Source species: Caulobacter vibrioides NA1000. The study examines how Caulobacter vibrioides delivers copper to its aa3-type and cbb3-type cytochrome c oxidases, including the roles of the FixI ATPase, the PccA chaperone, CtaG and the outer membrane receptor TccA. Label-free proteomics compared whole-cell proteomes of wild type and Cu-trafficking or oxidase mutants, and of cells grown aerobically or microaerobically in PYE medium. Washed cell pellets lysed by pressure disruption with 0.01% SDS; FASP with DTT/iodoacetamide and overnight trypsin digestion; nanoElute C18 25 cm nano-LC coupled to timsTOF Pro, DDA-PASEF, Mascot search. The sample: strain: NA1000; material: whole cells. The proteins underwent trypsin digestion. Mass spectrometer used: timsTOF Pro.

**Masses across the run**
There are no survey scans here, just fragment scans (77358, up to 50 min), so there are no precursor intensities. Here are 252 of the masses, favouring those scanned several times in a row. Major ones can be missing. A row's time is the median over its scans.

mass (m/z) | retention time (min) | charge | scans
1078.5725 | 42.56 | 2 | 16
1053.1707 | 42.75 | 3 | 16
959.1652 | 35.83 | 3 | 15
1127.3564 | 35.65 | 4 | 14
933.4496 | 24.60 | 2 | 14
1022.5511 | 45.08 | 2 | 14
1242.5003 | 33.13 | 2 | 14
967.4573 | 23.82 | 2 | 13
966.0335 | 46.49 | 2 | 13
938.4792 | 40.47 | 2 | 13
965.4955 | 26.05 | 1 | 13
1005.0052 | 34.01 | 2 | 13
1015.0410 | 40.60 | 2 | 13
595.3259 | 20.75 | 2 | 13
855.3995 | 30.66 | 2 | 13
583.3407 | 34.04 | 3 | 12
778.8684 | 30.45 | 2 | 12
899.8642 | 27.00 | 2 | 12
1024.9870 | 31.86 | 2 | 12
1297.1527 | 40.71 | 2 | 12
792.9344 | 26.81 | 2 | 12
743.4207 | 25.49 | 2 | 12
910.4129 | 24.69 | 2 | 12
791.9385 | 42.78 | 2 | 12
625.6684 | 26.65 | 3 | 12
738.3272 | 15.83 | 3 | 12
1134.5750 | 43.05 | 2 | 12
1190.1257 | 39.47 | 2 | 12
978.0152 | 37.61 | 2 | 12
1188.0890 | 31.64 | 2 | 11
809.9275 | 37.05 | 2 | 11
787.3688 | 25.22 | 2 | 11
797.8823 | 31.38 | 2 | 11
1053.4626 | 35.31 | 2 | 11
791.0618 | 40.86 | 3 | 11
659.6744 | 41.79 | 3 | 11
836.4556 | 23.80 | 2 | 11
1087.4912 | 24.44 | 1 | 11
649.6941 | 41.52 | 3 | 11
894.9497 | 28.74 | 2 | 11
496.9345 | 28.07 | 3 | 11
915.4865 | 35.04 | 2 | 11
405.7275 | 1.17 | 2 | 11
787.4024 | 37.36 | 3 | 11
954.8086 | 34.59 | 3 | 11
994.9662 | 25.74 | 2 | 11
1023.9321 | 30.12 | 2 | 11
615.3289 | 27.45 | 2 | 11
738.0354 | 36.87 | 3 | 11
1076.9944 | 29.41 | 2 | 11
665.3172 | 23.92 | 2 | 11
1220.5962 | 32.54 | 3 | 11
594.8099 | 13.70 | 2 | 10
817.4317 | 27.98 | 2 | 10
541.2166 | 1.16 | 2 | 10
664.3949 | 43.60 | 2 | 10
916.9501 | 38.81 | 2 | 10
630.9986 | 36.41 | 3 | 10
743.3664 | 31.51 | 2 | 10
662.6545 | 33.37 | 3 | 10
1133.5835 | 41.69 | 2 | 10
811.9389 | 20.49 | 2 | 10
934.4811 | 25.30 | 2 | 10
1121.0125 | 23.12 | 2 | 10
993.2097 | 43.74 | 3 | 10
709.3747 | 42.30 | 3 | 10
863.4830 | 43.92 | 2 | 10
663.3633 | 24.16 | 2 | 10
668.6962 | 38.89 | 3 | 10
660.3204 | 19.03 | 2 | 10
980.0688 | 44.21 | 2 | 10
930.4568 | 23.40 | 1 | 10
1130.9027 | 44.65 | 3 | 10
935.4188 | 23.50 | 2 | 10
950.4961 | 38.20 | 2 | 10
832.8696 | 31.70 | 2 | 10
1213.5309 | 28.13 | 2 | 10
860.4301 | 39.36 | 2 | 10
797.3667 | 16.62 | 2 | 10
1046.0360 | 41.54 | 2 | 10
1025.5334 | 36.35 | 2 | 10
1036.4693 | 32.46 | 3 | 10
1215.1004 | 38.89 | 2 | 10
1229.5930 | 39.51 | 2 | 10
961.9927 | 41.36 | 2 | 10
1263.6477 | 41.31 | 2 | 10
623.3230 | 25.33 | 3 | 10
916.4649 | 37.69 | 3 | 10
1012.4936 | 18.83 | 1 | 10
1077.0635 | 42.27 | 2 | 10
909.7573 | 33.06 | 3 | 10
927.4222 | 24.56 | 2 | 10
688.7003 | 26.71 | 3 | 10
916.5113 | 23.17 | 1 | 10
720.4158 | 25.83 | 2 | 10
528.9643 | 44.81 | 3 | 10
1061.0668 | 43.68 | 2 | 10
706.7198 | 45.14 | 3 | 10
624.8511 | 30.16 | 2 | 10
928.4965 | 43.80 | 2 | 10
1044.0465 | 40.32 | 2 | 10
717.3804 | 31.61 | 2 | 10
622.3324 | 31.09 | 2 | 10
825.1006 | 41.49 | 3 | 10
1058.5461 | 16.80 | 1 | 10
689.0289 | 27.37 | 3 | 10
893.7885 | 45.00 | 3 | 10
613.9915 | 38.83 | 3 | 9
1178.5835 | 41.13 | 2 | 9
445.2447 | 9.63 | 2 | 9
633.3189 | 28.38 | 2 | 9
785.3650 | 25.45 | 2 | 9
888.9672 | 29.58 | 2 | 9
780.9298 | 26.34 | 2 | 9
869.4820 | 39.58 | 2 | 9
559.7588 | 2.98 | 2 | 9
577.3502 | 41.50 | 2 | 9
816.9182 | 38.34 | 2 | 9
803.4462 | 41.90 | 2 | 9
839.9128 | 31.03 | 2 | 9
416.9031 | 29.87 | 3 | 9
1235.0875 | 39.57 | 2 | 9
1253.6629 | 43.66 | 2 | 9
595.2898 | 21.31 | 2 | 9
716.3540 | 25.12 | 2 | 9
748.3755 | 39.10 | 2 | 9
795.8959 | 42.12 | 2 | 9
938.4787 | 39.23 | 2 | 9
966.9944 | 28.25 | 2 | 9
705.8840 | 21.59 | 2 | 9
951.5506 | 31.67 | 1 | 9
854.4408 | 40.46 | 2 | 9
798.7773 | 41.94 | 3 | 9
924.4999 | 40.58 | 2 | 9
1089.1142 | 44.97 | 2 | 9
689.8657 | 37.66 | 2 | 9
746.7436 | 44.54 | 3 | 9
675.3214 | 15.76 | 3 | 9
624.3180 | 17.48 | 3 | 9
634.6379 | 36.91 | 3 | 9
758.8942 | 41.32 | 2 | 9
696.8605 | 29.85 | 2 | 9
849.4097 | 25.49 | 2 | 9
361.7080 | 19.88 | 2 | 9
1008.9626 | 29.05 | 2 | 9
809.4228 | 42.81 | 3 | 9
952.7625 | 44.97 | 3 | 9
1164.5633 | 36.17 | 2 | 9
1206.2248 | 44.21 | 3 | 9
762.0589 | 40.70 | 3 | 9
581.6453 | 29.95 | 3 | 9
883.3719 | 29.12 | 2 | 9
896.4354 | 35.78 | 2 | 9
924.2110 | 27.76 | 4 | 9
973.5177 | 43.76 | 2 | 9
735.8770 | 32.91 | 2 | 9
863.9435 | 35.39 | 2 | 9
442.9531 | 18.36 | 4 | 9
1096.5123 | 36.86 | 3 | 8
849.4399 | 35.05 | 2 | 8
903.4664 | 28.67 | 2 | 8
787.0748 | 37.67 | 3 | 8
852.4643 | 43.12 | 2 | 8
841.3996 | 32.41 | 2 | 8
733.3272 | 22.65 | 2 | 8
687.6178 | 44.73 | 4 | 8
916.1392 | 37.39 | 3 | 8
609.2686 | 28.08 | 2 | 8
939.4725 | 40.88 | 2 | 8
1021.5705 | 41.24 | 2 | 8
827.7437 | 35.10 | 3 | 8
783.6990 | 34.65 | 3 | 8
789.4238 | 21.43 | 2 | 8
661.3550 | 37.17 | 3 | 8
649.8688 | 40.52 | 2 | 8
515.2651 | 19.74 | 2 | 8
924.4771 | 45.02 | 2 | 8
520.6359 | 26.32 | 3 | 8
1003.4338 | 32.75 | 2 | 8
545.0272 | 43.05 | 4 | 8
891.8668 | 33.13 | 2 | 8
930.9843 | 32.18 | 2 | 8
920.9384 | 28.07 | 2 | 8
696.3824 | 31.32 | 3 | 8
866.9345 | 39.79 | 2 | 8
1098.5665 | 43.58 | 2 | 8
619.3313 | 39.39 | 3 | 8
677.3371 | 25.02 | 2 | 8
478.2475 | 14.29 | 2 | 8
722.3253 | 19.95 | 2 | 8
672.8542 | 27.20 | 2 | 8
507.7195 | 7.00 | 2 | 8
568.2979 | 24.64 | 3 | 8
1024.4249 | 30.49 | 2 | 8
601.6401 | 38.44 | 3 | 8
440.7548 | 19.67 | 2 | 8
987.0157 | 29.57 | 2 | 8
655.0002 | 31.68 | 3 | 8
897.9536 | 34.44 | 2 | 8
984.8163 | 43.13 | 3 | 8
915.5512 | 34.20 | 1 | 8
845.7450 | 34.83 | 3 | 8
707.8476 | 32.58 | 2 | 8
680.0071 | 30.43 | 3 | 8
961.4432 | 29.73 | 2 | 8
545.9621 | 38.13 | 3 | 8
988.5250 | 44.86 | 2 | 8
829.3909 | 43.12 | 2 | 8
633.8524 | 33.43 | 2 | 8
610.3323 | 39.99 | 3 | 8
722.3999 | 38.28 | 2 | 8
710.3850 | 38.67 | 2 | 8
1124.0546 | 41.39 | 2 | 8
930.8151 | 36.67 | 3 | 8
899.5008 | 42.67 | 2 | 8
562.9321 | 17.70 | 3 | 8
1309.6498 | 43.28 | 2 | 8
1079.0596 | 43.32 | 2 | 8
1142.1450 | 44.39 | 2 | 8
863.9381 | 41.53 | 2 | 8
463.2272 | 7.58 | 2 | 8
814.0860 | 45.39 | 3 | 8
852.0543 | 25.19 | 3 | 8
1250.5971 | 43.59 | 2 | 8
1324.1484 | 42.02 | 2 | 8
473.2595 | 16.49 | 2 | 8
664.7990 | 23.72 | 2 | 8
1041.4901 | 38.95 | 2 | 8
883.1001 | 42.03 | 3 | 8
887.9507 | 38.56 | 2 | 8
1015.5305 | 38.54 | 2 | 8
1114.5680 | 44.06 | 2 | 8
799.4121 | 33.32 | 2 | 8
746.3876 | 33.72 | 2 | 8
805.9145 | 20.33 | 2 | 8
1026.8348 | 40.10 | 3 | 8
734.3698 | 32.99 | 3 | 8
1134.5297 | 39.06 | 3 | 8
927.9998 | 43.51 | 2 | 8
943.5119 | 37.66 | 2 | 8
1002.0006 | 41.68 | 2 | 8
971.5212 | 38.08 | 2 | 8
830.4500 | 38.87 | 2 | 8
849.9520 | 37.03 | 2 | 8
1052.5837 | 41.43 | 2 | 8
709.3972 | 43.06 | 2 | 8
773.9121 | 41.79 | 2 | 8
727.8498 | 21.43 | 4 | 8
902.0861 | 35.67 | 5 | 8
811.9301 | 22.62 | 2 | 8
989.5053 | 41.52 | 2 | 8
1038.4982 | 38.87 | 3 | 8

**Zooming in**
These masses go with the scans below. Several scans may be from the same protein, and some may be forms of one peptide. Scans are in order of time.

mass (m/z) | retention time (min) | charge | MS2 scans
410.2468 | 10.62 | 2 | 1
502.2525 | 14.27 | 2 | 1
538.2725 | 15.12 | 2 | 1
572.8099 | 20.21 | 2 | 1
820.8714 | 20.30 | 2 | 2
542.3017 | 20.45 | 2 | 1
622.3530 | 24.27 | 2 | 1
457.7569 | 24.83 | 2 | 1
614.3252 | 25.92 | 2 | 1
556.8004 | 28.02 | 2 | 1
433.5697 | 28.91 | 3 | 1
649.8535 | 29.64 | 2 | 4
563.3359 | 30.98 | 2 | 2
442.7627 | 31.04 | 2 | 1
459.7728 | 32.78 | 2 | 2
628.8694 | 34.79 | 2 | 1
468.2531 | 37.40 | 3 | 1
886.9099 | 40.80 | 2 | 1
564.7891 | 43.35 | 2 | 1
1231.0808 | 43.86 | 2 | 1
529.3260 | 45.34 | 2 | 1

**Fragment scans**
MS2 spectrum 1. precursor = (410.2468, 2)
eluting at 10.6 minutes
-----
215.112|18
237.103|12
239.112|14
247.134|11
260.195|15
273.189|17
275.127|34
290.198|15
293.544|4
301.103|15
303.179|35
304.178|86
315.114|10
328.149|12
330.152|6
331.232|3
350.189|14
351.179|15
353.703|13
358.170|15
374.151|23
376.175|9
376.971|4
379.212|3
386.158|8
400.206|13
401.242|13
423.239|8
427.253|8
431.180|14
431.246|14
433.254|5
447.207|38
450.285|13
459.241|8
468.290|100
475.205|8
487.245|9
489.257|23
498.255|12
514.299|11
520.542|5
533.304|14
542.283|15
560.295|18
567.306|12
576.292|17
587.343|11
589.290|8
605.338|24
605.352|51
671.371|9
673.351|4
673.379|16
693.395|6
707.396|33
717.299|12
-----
Call: LTHHALK (high, 99%)
Source protein: Type I restriction-modification system restriction subunit (CCNA_00659, A0A0H3C5A5)
Fragment ions: 260.195 = y2 +LK, 331.232 = y3 +A, 468.290 = y4 +H, 605.352 = y5 +H, 303.179 = y5^2, 353.703 = y6^2 +T, 489.257 = b4, 560.295 = b5 +A, 673.379 = b6 +L, 450.285 = y4-18, 542.283 = b5-18, 401.242 = parent-18^2, 376.175 = internal THH, 447.207 = internal THHA

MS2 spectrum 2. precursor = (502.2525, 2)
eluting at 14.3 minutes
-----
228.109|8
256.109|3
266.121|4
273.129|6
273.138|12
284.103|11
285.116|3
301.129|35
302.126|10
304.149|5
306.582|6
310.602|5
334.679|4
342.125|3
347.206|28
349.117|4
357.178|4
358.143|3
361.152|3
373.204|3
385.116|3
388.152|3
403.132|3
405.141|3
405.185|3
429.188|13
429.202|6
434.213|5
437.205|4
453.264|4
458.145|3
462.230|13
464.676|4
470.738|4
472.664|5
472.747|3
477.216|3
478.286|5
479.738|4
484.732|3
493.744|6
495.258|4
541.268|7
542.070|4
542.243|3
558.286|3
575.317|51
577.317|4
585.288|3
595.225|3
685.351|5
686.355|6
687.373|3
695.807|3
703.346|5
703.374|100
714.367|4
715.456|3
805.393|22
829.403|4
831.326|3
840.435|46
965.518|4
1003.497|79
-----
Call: YHQLDATR (high, 99%)
Source protein: Type I restriction-modification system restriction subunit (CCNA_00659, A0A0H3C5A5)
Fragment ions: 347.206 = y3 +ATR, 462.230 = y4 +D, 575.317 = y5 +L, 703.374 = y6 +Q, 840.435 = y7 +H, 301.129 = b2 +YH, 429.188 = b3 +Q, 558.286 = y5-17, 686.355 = y6-17, 273.138 = a2, 493.744 = parent-17^2, 1003.497 = parent, 357.178 = internal QLD

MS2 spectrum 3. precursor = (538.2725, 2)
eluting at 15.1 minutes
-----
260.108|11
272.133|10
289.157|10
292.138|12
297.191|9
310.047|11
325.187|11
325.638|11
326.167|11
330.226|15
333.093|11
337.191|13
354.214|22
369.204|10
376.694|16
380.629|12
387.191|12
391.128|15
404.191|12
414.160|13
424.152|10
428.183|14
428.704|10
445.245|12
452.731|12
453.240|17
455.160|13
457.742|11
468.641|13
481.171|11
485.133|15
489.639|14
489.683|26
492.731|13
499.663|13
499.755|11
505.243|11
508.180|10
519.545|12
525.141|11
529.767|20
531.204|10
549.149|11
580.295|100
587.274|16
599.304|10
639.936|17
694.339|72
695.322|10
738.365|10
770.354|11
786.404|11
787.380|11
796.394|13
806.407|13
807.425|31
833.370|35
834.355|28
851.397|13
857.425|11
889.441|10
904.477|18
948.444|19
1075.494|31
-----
Call: GNPLNPNGHR (high, 99%)
Source protein: Type I restriction-modification system restriction subunit (CCNA_00659, A0A0H3C5A5)
Fragment ions: 369.204 = y3 +GHR, 580.295 = y5 +PN, 694.339 = y6 +N, 807.425 = y7 +L, 904.477 = y8 +P, 529.767 = parent-17^2, 325.187 = internal NPL

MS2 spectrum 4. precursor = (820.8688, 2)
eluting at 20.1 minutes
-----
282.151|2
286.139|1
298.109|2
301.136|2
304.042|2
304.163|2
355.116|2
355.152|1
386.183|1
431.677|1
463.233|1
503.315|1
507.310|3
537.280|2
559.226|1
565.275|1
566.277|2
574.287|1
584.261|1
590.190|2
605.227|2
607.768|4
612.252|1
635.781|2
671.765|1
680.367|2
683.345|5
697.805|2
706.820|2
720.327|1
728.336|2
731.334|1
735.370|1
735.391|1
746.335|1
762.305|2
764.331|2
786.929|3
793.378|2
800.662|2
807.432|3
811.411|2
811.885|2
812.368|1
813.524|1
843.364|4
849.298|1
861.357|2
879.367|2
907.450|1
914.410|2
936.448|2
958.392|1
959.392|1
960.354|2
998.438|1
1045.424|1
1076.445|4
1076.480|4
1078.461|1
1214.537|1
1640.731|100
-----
Call: LDAAGHYDDHEIER (fairly high, 90%)
Source protein: Type I restriction-modification system restriction subunit (CCNA_00659, A0A0H3C5A5)
Fragment ions: 304.163 = y2 +ER, 683.345 = y5 +HEI, 1076.480 = y8 +YDD, 635.781 = y10^2 +GH, 706.820 = y12^2 +AA, 764.331 = y13^2 +D, 565.275 = b6, 728.336 = b7 +Y, 843.364 = b8 +D, 958.392 = b9 +D, 697.805 = y12-18^2, 537.280 = a6, 812.368 = parent-17^2, 1640.731 = parent, 959.392 = b9 M+1

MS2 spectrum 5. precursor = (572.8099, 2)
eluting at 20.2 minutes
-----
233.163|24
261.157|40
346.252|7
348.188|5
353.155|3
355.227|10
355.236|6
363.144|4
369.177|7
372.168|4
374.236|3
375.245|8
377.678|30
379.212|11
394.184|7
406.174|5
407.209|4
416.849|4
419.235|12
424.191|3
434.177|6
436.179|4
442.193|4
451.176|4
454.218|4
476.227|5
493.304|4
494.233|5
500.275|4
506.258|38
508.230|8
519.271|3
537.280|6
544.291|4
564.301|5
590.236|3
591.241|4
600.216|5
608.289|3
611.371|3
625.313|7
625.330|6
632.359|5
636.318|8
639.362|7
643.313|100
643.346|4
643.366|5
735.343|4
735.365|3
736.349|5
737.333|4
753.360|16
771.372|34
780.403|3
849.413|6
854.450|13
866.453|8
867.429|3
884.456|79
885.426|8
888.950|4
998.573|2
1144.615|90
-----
Call: FLIQHSAGSGK (high, 99%)
Source protein: Type I restriction-modification system restriction subunit (CCNA_00659, A0A0H3C5A5)
Fragment ions: 348.188 = y4, 506.258 = y6 +SA, 643.313 = y7 +H, 771.372 = y8 +Q, 884.456 = y9 +I, 261.157 = b2 +FL, 639.362 = b5 +IQH, 854.450 = b8 +SAG, 625.313 = y7-18, 753.360 = y8-18, 377.678 = y8-17^2, 866.453 = y9-18, 867.429 = y9-17, 780.403 = b7-17, 233.163 = a2, 346.252 = a3, 564.301 = parent-17^2, 1144.615 = parent, 353.155 = internal QHS, 355.236 = internal LIQ, 424.191 = internal QHSA

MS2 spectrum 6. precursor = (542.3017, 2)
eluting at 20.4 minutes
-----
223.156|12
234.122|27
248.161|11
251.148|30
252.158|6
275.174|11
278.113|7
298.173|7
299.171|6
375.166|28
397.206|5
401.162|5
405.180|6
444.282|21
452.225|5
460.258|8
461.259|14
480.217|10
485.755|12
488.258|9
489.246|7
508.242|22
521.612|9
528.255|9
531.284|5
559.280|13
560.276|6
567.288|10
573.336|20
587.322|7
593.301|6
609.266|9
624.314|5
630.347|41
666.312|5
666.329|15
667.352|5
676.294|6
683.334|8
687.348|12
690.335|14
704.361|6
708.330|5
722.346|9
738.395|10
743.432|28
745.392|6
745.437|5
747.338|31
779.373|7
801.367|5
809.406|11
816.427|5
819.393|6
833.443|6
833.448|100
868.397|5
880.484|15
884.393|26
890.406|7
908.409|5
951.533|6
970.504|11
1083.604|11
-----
Call: LHPYNIAQK (high, 99%)
Source protein: Type I restriction-modification system restriction subunit (CCNA_00659, A0A0H3C5A5)
Fragment ions: 275.174 = y2 +QK, 573.336 = y5 +NIA, 833.448 = y7 +PY, 970.504 = y8 +H, 485.755 = y8^2, 251.148 = b2 +LH, 738.395 = b6, 816.427 = y7-17, 223.156 = a2, 299.171 = internal NIA, 375.166 = internal PYN, 687.348 = internal PYNIAQ
Probably co-isolated: M(+15.99)KEAAEAHLGEPVTK/3 at m/z 542.94, with 248.161 = y2, 405.180 = b3, 444.282 = y4, 630.347 = y6, 676.294 = b6, 743.432 = y7, 880.484 = y8, 884.393 = b8

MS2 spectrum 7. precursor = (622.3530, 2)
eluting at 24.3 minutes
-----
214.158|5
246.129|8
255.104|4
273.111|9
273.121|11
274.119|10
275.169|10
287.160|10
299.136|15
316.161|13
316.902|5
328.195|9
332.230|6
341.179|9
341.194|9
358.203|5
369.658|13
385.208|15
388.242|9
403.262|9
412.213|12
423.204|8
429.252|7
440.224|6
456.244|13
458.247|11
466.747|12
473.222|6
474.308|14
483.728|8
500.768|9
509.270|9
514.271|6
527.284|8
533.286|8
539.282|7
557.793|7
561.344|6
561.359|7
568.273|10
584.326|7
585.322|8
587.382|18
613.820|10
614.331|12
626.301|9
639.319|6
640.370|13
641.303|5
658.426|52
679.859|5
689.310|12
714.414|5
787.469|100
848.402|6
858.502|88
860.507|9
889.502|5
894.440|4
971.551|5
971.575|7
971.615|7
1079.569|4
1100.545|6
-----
Call: SGQLAEALAAGKK (high, 99%)
Source protein: Type I restriction-modification system restriction subunit (CCNA_00659, A0A0H3C5A5)
Fragment ions: 332.230 = y3 +GKK, 403.262 = y4 +A, 474.308 = y5 +A, 587.382 = y6 +L, 658.426 = y7 +A, 787.469 = y8 +E, 858.502 = y9 +A, 971.575 = y10 +L, 273.121 = b3 +SGQ, 255.104 = b3-18, 568.273 = b6-18, 639.319 = b7-18, 1079.569 = b12-18, 385.208 = internal LAEA

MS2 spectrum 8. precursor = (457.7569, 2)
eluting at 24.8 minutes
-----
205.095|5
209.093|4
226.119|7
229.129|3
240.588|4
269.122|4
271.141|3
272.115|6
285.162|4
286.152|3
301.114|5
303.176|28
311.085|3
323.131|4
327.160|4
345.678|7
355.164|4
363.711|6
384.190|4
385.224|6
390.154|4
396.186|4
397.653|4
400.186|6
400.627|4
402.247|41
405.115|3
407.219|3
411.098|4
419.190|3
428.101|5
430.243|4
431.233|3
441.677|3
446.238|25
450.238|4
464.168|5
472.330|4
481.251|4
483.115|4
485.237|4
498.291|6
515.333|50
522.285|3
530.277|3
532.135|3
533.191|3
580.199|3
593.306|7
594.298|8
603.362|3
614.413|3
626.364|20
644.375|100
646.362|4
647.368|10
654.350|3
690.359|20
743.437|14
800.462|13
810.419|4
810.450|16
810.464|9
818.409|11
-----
Call: NGVELVGAR (high, 99%)
Source protein: Type I restriction-modification system restriction subunit (CCNA_00659, A0A0H3C5A5)
Fragment ions: 303.176 = y3 +GAR, 402.247 = y4 +V, 515.333 = y5 +L, 644.375 = y6 +E, 743.437 = y7 +V, 800.462 = y8 +G, 271.141 = b3 +NGV, 400.186 = b4 +E, 229.129 = y2-17, 286.152 = y3-17, 385.224 = y4-17, 626.364 = y6-18, 363.711 = y7-17^2

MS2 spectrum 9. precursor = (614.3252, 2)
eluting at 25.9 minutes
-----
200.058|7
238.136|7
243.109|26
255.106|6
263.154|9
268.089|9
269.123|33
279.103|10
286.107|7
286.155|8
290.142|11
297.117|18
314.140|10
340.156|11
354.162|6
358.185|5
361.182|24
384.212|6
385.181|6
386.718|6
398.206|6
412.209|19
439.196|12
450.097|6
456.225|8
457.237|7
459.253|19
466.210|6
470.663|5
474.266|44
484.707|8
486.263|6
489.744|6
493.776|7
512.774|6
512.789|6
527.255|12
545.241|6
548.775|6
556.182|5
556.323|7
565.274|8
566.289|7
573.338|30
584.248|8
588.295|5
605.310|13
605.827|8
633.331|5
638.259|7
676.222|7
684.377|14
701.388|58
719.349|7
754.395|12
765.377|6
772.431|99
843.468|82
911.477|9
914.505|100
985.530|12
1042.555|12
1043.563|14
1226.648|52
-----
Call: ANGAAAAQVLADR (high, 99%)
Source protein: Type I restriction-modification system restriction subunit (CCNA_00659, A0A0H3C5A5)
Fragment ions: 290.142 = y2 +DR, 361.182 = y3 +A, 474.266 = y4 +L, 573.338 = y5 +V, 701.388 = y6 +Q, 772.431 = y7 +A, 386.718 = y7^2, 843.468 = y8 +A, 914.505 = y9 +A, 985.530 = y10 +A, 1042.555 = y11 +G, 243.109 = b3 +ANG, 314.140 = b4 +A, 385.181 = b5 +A, 456.225 = b6 +A, 527.255 = b7 +A, 754.395 = b9 +QV, 457.237 = y4-17, 684.377 = y6-17, 512.774 = y11-18^2, 297.117 = b4-17, 439.196 = b6-17, 605.310 = parent-18^2, 1043.563 = y11 M+1

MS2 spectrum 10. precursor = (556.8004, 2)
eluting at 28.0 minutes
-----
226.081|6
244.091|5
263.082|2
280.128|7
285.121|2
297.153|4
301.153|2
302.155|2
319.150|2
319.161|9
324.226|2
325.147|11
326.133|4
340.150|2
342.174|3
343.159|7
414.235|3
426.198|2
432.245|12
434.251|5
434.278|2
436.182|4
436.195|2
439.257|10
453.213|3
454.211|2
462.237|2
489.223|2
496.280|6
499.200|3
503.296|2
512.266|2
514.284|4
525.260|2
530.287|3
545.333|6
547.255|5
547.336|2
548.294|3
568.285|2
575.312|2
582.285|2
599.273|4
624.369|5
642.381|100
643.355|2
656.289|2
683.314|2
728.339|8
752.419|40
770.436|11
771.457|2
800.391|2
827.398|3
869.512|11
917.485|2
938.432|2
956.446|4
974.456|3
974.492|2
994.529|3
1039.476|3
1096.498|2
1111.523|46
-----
Call: ENVQPLLDGK (high, 99%)
Source protein: Type I restriction-modification system restriction subunit (CCNA_00659, A0A0H3C5A5)
Fragment ions: 319.161 = y3 +DGK, 432.245 = y4 +L, 545.333 = y5 +L, 642.381 = y6 +P, 770.436 = y7 +Q, 869.512 = y8 +V, 244.091 = b2 +EN, 343.159 = b3 +V, 301.153 = y3-18, 414.235 = y4-18, 624.369 = y6-18, 752.419 = y7-18, 226.081 = b2-18, 325.147 = b3-18, 326.133 = b3-17, 453.213 = b4-18, 548.294 = parent-17^2, 324.226 = internal PLL, 439.257 = internal PLLD, 496.280 = internal PLLDG

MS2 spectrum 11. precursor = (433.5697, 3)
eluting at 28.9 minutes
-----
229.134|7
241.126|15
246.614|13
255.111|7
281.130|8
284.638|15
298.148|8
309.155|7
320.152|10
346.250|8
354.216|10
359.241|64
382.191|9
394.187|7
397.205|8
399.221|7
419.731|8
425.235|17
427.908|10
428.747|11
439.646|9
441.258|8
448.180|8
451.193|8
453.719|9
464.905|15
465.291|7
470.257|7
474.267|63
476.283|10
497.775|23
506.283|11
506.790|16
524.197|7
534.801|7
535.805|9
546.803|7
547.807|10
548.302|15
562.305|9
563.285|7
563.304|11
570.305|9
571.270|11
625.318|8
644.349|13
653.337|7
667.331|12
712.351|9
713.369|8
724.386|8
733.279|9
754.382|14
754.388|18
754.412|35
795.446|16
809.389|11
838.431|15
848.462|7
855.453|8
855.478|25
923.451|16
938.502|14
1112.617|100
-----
Call: WTRPNGLDIAR (high, 99%)
Source protein: Gamma-glutamyl phosphate reductase (proA, Q9A2X6)
Fragment ions: 359.241 = y3 +IAR, 474.267 = y4 +D, 855.478 = y8, 506.283 = y9^2 +R, 1112.617 = y10 +T, 712.351 = b6, 838.431 = y8-17, 419.731 = y8-17^2, 497.775 = y9-17^2, 547.807 = y10-18^2, 548.302 = y10-17^2, 923.451 = b8-17, 399.221 = internal GLDI

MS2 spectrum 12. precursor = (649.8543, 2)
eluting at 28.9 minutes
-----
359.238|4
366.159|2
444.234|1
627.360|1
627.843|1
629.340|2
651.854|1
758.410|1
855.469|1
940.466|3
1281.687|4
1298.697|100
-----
Call: WTRPNGLDIAR (fairly high, 90%)
Source protein: Gamma-glutamyl phosphate reductase (proA, Q9A2X6)
Fragment ions: 359.238 = y3 +IAR, 758.410 = y7, 855.469 = y8 +P, 444.234 = b3 +WTR, 940.466 = b8, 1298.697 = parent

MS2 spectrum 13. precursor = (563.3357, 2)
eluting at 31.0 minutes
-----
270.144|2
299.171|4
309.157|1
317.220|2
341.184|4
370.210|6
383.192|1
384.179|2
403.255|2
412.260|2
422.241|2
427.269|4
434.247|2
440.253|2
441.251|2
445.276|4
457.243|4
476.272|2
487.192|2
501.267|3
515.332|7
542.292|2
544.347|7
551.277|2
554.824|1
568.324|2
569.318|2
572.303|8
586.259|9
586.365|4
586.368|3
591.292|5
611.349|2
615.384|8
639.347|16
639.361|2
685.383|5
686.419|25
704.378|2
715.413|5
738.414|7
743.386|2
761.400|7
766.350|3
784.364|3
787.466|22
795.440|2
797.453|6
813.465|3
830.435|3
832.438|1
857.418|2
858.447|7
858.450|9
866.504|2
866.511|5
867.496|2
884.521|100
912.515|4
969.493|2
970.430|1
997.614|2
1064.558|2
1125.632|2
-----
Call: AGLPTAAVQAVK (high, 99%)
Source protein: Gamma-glutamyl phosphate reductase (proA, Q9A2X6)
Fragment ions: 317.220 = y3 +AVK, 445.276 = y4 +Q, 544.347 = y5 +V, 615.384 = y6 +A, 686.419 = y7 +A, 787.466 = y8 +T, 884.521 = y9 +P, 997.614 = y10 +L, 440.253 = b5, 427.269 = y4-18, 866.511 = y9-18, 867.496 = y9-17, 434.247 = y9-17^2, 422.241 = b5-18, 412.260 = a5, 554.824 = parent-17^2, 270.144 = internal PTA, 299.171 = internal AVQ, 341.184 = internal PTAA, 370.210 = internal AAVQ
Probably co-isolated: VHAYDPTADEALLNR/3 at m/z 562.28, with 515.332 = y4, 586.368 = y5, 715.413 = y6, 784.364 = b7, 830.435 = y7, 970.430 = b9

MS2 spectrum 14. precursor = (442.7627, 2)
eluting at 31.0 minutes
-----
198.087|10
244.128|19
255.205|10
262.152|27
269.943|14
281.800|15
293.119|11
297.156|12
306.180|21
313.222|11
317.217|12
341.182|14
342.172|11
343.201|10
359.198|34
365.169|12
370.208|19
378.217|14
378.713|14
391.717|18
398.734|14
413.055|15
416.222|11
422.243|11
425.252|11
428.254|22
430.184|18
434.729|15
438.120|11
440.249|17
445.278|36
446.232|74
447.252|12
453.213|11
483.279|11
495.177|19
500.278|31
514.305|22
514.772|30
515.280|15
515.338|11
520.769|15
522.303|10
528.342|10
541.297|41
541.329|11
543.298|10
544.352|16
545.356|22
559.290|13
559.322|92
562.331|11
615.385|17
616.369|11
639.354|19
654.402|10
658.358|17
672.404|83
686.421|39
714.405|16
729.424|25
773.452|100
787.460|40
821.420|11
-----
Against scan 13, this peptide measures about 241.15 Da lighter. The peaks in common include scan 13's y3, y4, y5, y6, y7 and y8.
Call: PTAAVQAVK (high, 99%)
Source protein: Gamma-glutamyl phosphate reductase (proA, Q9A2X6)
Fragment ions: 317.217 = y3 +AVK, 445.278 = y4 +Q, 544.352 = y5 +V, 615.385 = y6 +A, 686.421 = y7 +A, 787.460 = y8 +T, 341.182 = b4, 440.249 = b5 +V, 639.354 = b7 +QA, 428.254 = y4-17, 422.243 = b5-18

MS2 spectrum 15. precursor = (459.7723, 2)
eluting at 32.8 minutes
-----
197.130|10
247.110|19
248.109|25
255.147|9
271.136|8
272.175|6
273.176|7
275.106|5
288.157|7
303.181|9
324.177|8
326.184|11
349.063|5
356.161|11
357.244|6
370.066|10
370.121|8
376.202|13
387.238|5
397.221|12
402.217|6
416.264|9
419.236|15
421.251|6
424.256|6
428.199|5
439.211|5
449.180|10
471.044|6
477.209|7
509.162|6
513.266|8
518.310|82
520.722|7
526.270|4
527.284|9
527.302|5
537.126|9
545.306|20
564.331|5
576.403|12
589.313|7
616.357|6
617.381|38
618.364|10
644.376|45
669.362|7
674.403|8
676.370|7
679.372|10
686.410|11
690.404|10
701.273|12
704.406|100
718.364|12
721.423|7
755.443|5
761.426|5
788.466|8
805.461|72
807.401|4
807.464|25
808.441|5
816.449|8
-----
Call: ITSVVFPR (high, 99%)
Source protein: Type I restriction-modification system restriction subunit (CCNA_00659, A0A0H3C5A5)
Fragment ions: 272.175 = y2 +PR, 419.236 = y3 +F, 518.310 = y4 +V, 617.381 = y5 +V, 704.406 = y6 +S, 805.461 = y7 +T, 255.147 = y2-17, 402.217 = y3-17, 686.410 = y6-18, 197.130 = b2-18, 288.157 = internal TSV

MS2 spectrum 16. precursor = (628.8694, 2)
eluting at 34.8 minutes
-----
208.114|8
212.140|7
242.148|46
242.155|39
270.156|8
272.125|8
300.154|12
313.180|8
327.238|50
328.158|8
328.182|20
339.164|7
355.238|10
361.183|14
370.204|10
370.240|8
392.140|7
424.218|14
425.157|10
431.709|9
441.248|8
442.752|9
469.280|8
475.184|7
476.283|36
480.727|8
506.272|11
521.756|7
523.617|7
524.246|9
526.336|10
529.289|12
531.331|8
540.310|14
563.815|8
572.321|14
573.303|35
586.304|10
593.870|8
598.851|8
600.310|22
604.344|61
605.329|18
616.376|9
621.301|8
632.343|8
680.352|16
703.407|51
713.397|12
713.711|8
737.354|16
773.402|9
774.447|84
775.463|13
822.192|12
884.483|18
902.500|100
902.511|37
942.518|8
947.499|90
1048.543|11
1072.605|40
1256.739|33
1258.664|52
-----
Call: LAGIQAVQTLSR (high, 99%)
Source protein: Type I restriction-modification system restriction subunit (CCNA_00659, A0A0H3C5A5)
Fragment ions: 476.283 = y4, 604.344 = y5 +Q, 703.407 = y6 +V, 774.447 = y7 +A, 902.500 = y8 +Q, 1072.605 = y10 +GI, 572.321 = y11^2 +A, 242.148 = b3 +LAG, 355.238 = b4 +I, 884.483 = y8-18, 442.752 = y8-18^2, 563.815 = y11-17^2, 327.238 = a4, 370.204 = internal AGIQ
Probably co-isolated: IPTPINVYGER/2 at m/z 629.84, with 361.183 = y3, 524.246 = y4, 737.354 = y6, 1048.543 = y9

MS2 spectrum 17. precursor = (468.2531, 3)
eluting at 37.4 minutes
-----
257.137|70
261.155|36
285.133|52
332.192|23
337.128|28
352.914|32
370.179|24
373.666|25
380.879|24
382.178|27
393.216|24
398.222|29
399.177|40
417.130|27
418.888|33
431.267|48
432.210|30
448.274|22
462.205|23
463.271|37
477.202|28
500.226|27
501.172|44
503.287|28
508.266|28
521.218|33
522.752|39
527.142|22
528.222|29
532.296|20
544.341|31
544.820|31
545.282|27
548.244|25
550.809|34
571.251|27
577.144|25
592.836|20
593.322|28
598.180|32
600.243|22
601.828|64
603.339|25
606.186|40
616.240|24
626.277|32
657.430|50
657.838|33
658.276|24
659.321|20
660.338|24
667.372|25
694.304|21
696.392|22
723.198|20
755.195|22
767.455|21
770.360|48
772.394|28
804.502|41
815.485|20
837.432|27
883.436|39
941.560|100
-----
Call: AENFHFLLVANK (high, 99%)
Source protein: Type I restriction-modification system restriction subunit (CCNA_00659, A0A0H3C5A5)
Fragment ions: 261.155 = y2 +NK, 332.192 = y3 +A, 431.267 = y4 +V, 544.341 = y5 +L, 657.430 = y6 +L, 804.502 = y7 +F, 941.560 = y8 +H, 544.820 = y9^2 +F, 601.828 = y10^2 +N, 462.205 = b4, 373.666 = b6^2 +HF, 593.322 = y10-17^2, 657.838 = y11-17^2, 398.222 = internal HFL, 399.177 = internal NFH, 528.222 = internal ENFH

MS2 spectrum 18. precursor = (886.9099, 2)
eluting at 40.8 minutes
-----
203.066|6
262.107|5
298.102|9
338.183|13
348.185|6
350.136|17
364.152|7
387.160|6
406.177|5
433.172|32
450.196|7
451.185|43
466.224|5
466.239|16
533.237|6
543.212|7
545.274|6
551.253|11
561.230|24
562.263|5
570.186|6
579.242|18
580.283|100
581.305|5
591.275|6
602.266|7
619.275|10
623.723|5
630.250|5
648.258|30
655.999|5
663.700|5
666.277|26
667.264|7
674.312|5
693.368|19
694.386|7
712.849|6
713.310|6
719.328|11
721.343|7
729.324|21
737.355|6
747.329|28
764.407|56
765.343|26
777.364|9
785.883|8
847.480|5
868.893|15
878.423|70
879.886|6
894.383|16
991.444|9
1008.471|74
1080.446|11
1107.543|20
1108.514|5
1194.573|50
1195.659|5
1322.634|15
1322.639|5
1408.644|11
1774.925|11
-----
Call: SDFTQSVEDAINQYR (high, 99%)
Source protein: Type I restriction-modification system restriction subunit (CCNA_00659, A0A0H3C5A5)
Fragment ions: 338.183 = y2 +YR, 466.239 = y3 +Q, 580.283 = y4 +N, 693.368 = y5 +I, 764.407 = y6 +A, 1008.471 = y8 +ED, 1107.543 = y9 +V, 1194.573 = y10 +S, 1322.634 = y11 +Q, 785.883 = y13^2 +FT, 203.066 = b2 +SD, 350.136 = b3 +F, 451.185 = b4 +T, 579.242 = b5 +Q, 666.277 = b6 +S, 765.343 = b7 +V, 894.383 = b8 +E, 1080.446 = b10 +DA, 991.444 = y8-17, 545.274 = y9-18^2, 777.364 = y13-17^2, 433.172 = b4-18, 561.230 = b5-18, 648.258 = b6-18, 747.329 = b7-18, 364.152 = internal DFT

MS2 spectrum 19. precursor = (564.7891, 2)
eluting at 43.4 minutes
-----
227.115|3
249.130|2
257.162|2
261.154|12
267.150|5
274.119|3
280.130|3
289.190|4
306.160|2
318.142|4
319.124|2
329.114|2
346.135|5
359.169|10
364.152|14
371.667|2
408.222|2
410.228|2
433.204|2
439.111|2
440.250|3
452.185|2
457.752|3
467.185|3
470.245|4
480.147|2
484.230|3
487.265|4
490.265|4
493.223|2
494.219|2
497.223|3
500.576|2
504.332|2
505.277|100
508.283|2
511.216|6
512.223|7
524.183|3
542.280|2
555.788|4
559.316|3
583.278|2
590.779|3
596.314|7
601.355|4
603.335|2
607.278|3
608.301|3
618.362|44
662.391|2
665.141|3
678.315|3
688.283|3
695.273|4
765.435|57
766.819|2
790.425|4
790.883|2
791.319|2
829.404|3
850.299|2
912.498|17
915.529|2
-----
Call: DTFFLPFNK (high, 99%)
Source protein: Type I restriction-modification system restriction subunit (CCNA_00659, A0A0H3C5A5)
Fragment ions: 261.154 = y2 +NK, 408.222 = y3 +F, 505.277 = y4 +P, 618.362 = y5 +L, 765.435 = y6 +F, 912.498 = y7 +F, 364.152 = b3 +DTF, 511.216 = b4 +F, 487.265 = y4-18, 346.135 = b3-18, 555.788 = parent-18^2, 359.169 = internal PFN

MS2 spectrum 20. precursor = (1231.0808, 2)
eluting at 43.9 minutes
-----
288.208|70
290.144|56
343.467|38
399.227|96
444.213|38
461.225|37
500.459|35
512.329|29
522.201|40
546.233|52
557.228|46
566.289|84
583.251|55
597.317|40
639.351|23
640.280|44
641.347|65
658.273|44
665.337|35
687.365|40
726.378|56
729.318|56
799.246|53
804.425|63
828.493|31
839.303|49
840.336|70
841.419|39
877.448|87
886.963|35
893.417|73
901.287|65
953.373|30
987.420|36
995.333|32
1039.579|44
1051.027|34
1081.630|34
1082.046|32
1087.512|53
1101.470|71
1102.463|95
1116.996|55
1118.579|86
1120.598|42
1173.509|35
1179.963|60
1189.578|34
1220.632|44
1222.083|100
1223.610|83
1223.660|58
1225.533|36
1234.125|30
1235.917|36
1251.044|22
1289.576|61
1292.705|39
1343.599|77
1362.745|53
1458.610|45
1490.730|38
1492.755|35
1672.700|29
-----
Call: TYYETAELEAATDPNLIYDLR (fairly high, 90%)
Source protein: Type I restriction-modification system restriction subunit (CCNA_00659, A0A0H3C5A5)
Fragment ions: 288.208 = y2 +LR, 566.289 = y4 +YD, 1118.579 = y9, 1490.730 = y13, 557.228 = b4, 658.273 = b5 +T, 729.318 = b6 +A, 1343.599 = b12, 1458.610 = b13 +D, 840.336 = b7-18, 1222.083 = parent-18^2

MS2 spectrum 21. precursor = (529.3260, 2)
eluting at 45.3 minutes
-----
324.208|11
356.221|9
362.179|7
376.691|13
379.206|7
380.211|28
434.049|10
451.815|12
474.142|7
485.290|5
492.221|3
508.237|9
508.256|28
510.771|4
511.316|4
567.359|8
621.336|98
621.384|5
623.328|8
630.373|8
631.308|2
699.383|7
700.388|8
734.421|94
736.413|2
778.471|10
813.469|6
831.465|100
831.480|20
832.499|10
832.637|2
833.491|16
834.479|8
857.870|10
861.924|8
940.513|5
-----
Call: LLPLLEFGR (high, 99%)
Source protein: Type I restriction-modification system restriction subunit (CCNA_00659, A0A0H3C5A5)
Fragment ions: 379.206 = y3 +FGR, 508.256 = y4 +E, 621.336 = y5 +L, 734.421 = y6 +L, 831.465 = y7 +P, 362.179 = y3-17, 813.469 = y7-18, 356.221 = internal LLE

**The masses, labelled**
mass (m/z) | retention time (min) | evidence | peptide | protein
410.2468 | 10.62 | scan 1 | LTHHALK | Type I restriction-modification system restriction subunit (A0A0H3C5A5)
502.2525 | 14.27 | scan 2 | YHQLDATR | Type I restriction-modification system restriction subunit (A0A0H3C5A5)
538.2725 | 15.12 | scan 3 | GNPLNPNGHR | Type I restriction-modification system restriction subunit (A0A0H3C5A5)
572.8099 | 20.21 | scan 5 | FLIQHSAGSGK | Type I restriction-modification system restriction subunit (A0A0H3C5A5)
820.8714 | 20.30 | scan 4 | LDAAGHYDDHEIER | Type I restriction-modification system restriction subunit (A0A0H3C5A5)
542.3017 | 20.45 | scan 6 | LHPYNIAQK | Type I restriction-modification system restriction subunit (A0A0H3C5A5)
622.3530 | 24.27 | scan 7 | SGQLAEALAAGKK | Type I restriction-modification system restriction subunit (A0A0H3C5A5)
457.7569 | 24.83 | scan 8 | NGVELVGAR | Type I restriction-modification system restriction subunit (A0A0H3C5A5)
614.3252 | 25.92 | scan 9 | ANGAAAAQVLADR | Type I restriction-modification system restriction subunit (A0A0H3C5A5)
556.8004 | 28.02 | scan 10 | ENVQPLLDGK | Type I restriction-modification system restriction subunit (A0A0H3C5A5)
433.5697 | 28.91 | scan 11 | WTRPNGLDIAR | proA
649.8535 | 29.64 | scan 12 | WTRPNGLDIAR | proA
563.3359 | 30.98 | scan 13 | AGLPTAAVQAVK | proA
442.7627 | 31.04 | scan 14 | PTAAVQAVK | proA
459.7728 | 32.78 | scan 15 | ITSVVFPR | Type I restriction-modification system restriction subunit (A0A0H3C5A5)
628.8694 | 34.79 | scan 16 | LAGIQAVQTLSR | Type I restriction-modification system restriction subunit (A0A0H3C5A5)
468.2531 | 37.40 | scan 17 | AENFHFLLVANK | Type I restriction-modification system restriction subunit (A0A0H3C5A5)
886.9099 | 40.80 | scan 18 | SDFTQSVEDAINQYR | Type I restriction-modification system restriction subunit (A0A0H3C5A5)
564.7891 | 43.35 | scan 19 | DTFFLPFNK | Type I restriction-modification system restriction subunit (A0A0H3C5A5)
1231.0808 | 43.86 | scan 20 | TYYETAELEAATDPNLIYDLR | Type I restriction-modification system restriction subunit (A0A0H3C5A5)
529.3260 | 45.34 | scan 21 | LLPLLEFGR | Type I restriction-modification system restriction subunit (A0A0H3C5A5)

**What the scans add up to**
- Scans 1, 2, 3, 4, 5, 6, 7, 8, 9, 10, 15, 16, 17, 18, 19, 20 and 21: 17 peptides of Type I restriction-modification system restriction subunit (CCNA_00659, A0A0H3C5A5). These scans cover residues 61-73, 89-97, 158-172, 215-223, 230-239, 271-286, 301-311, 375-387, 557-565, 575-584, 655-666, 685-696, 725-745, 748-761, 858-866 and 878-884 of its 964 residues.
- Scans 11, 12, 13 and 14: 3 peptides of Gamma-glutamyl phosphate reductase (proA, Q9A2X6). These scans cover residues 96-106 and 165-176 of its 413 residues.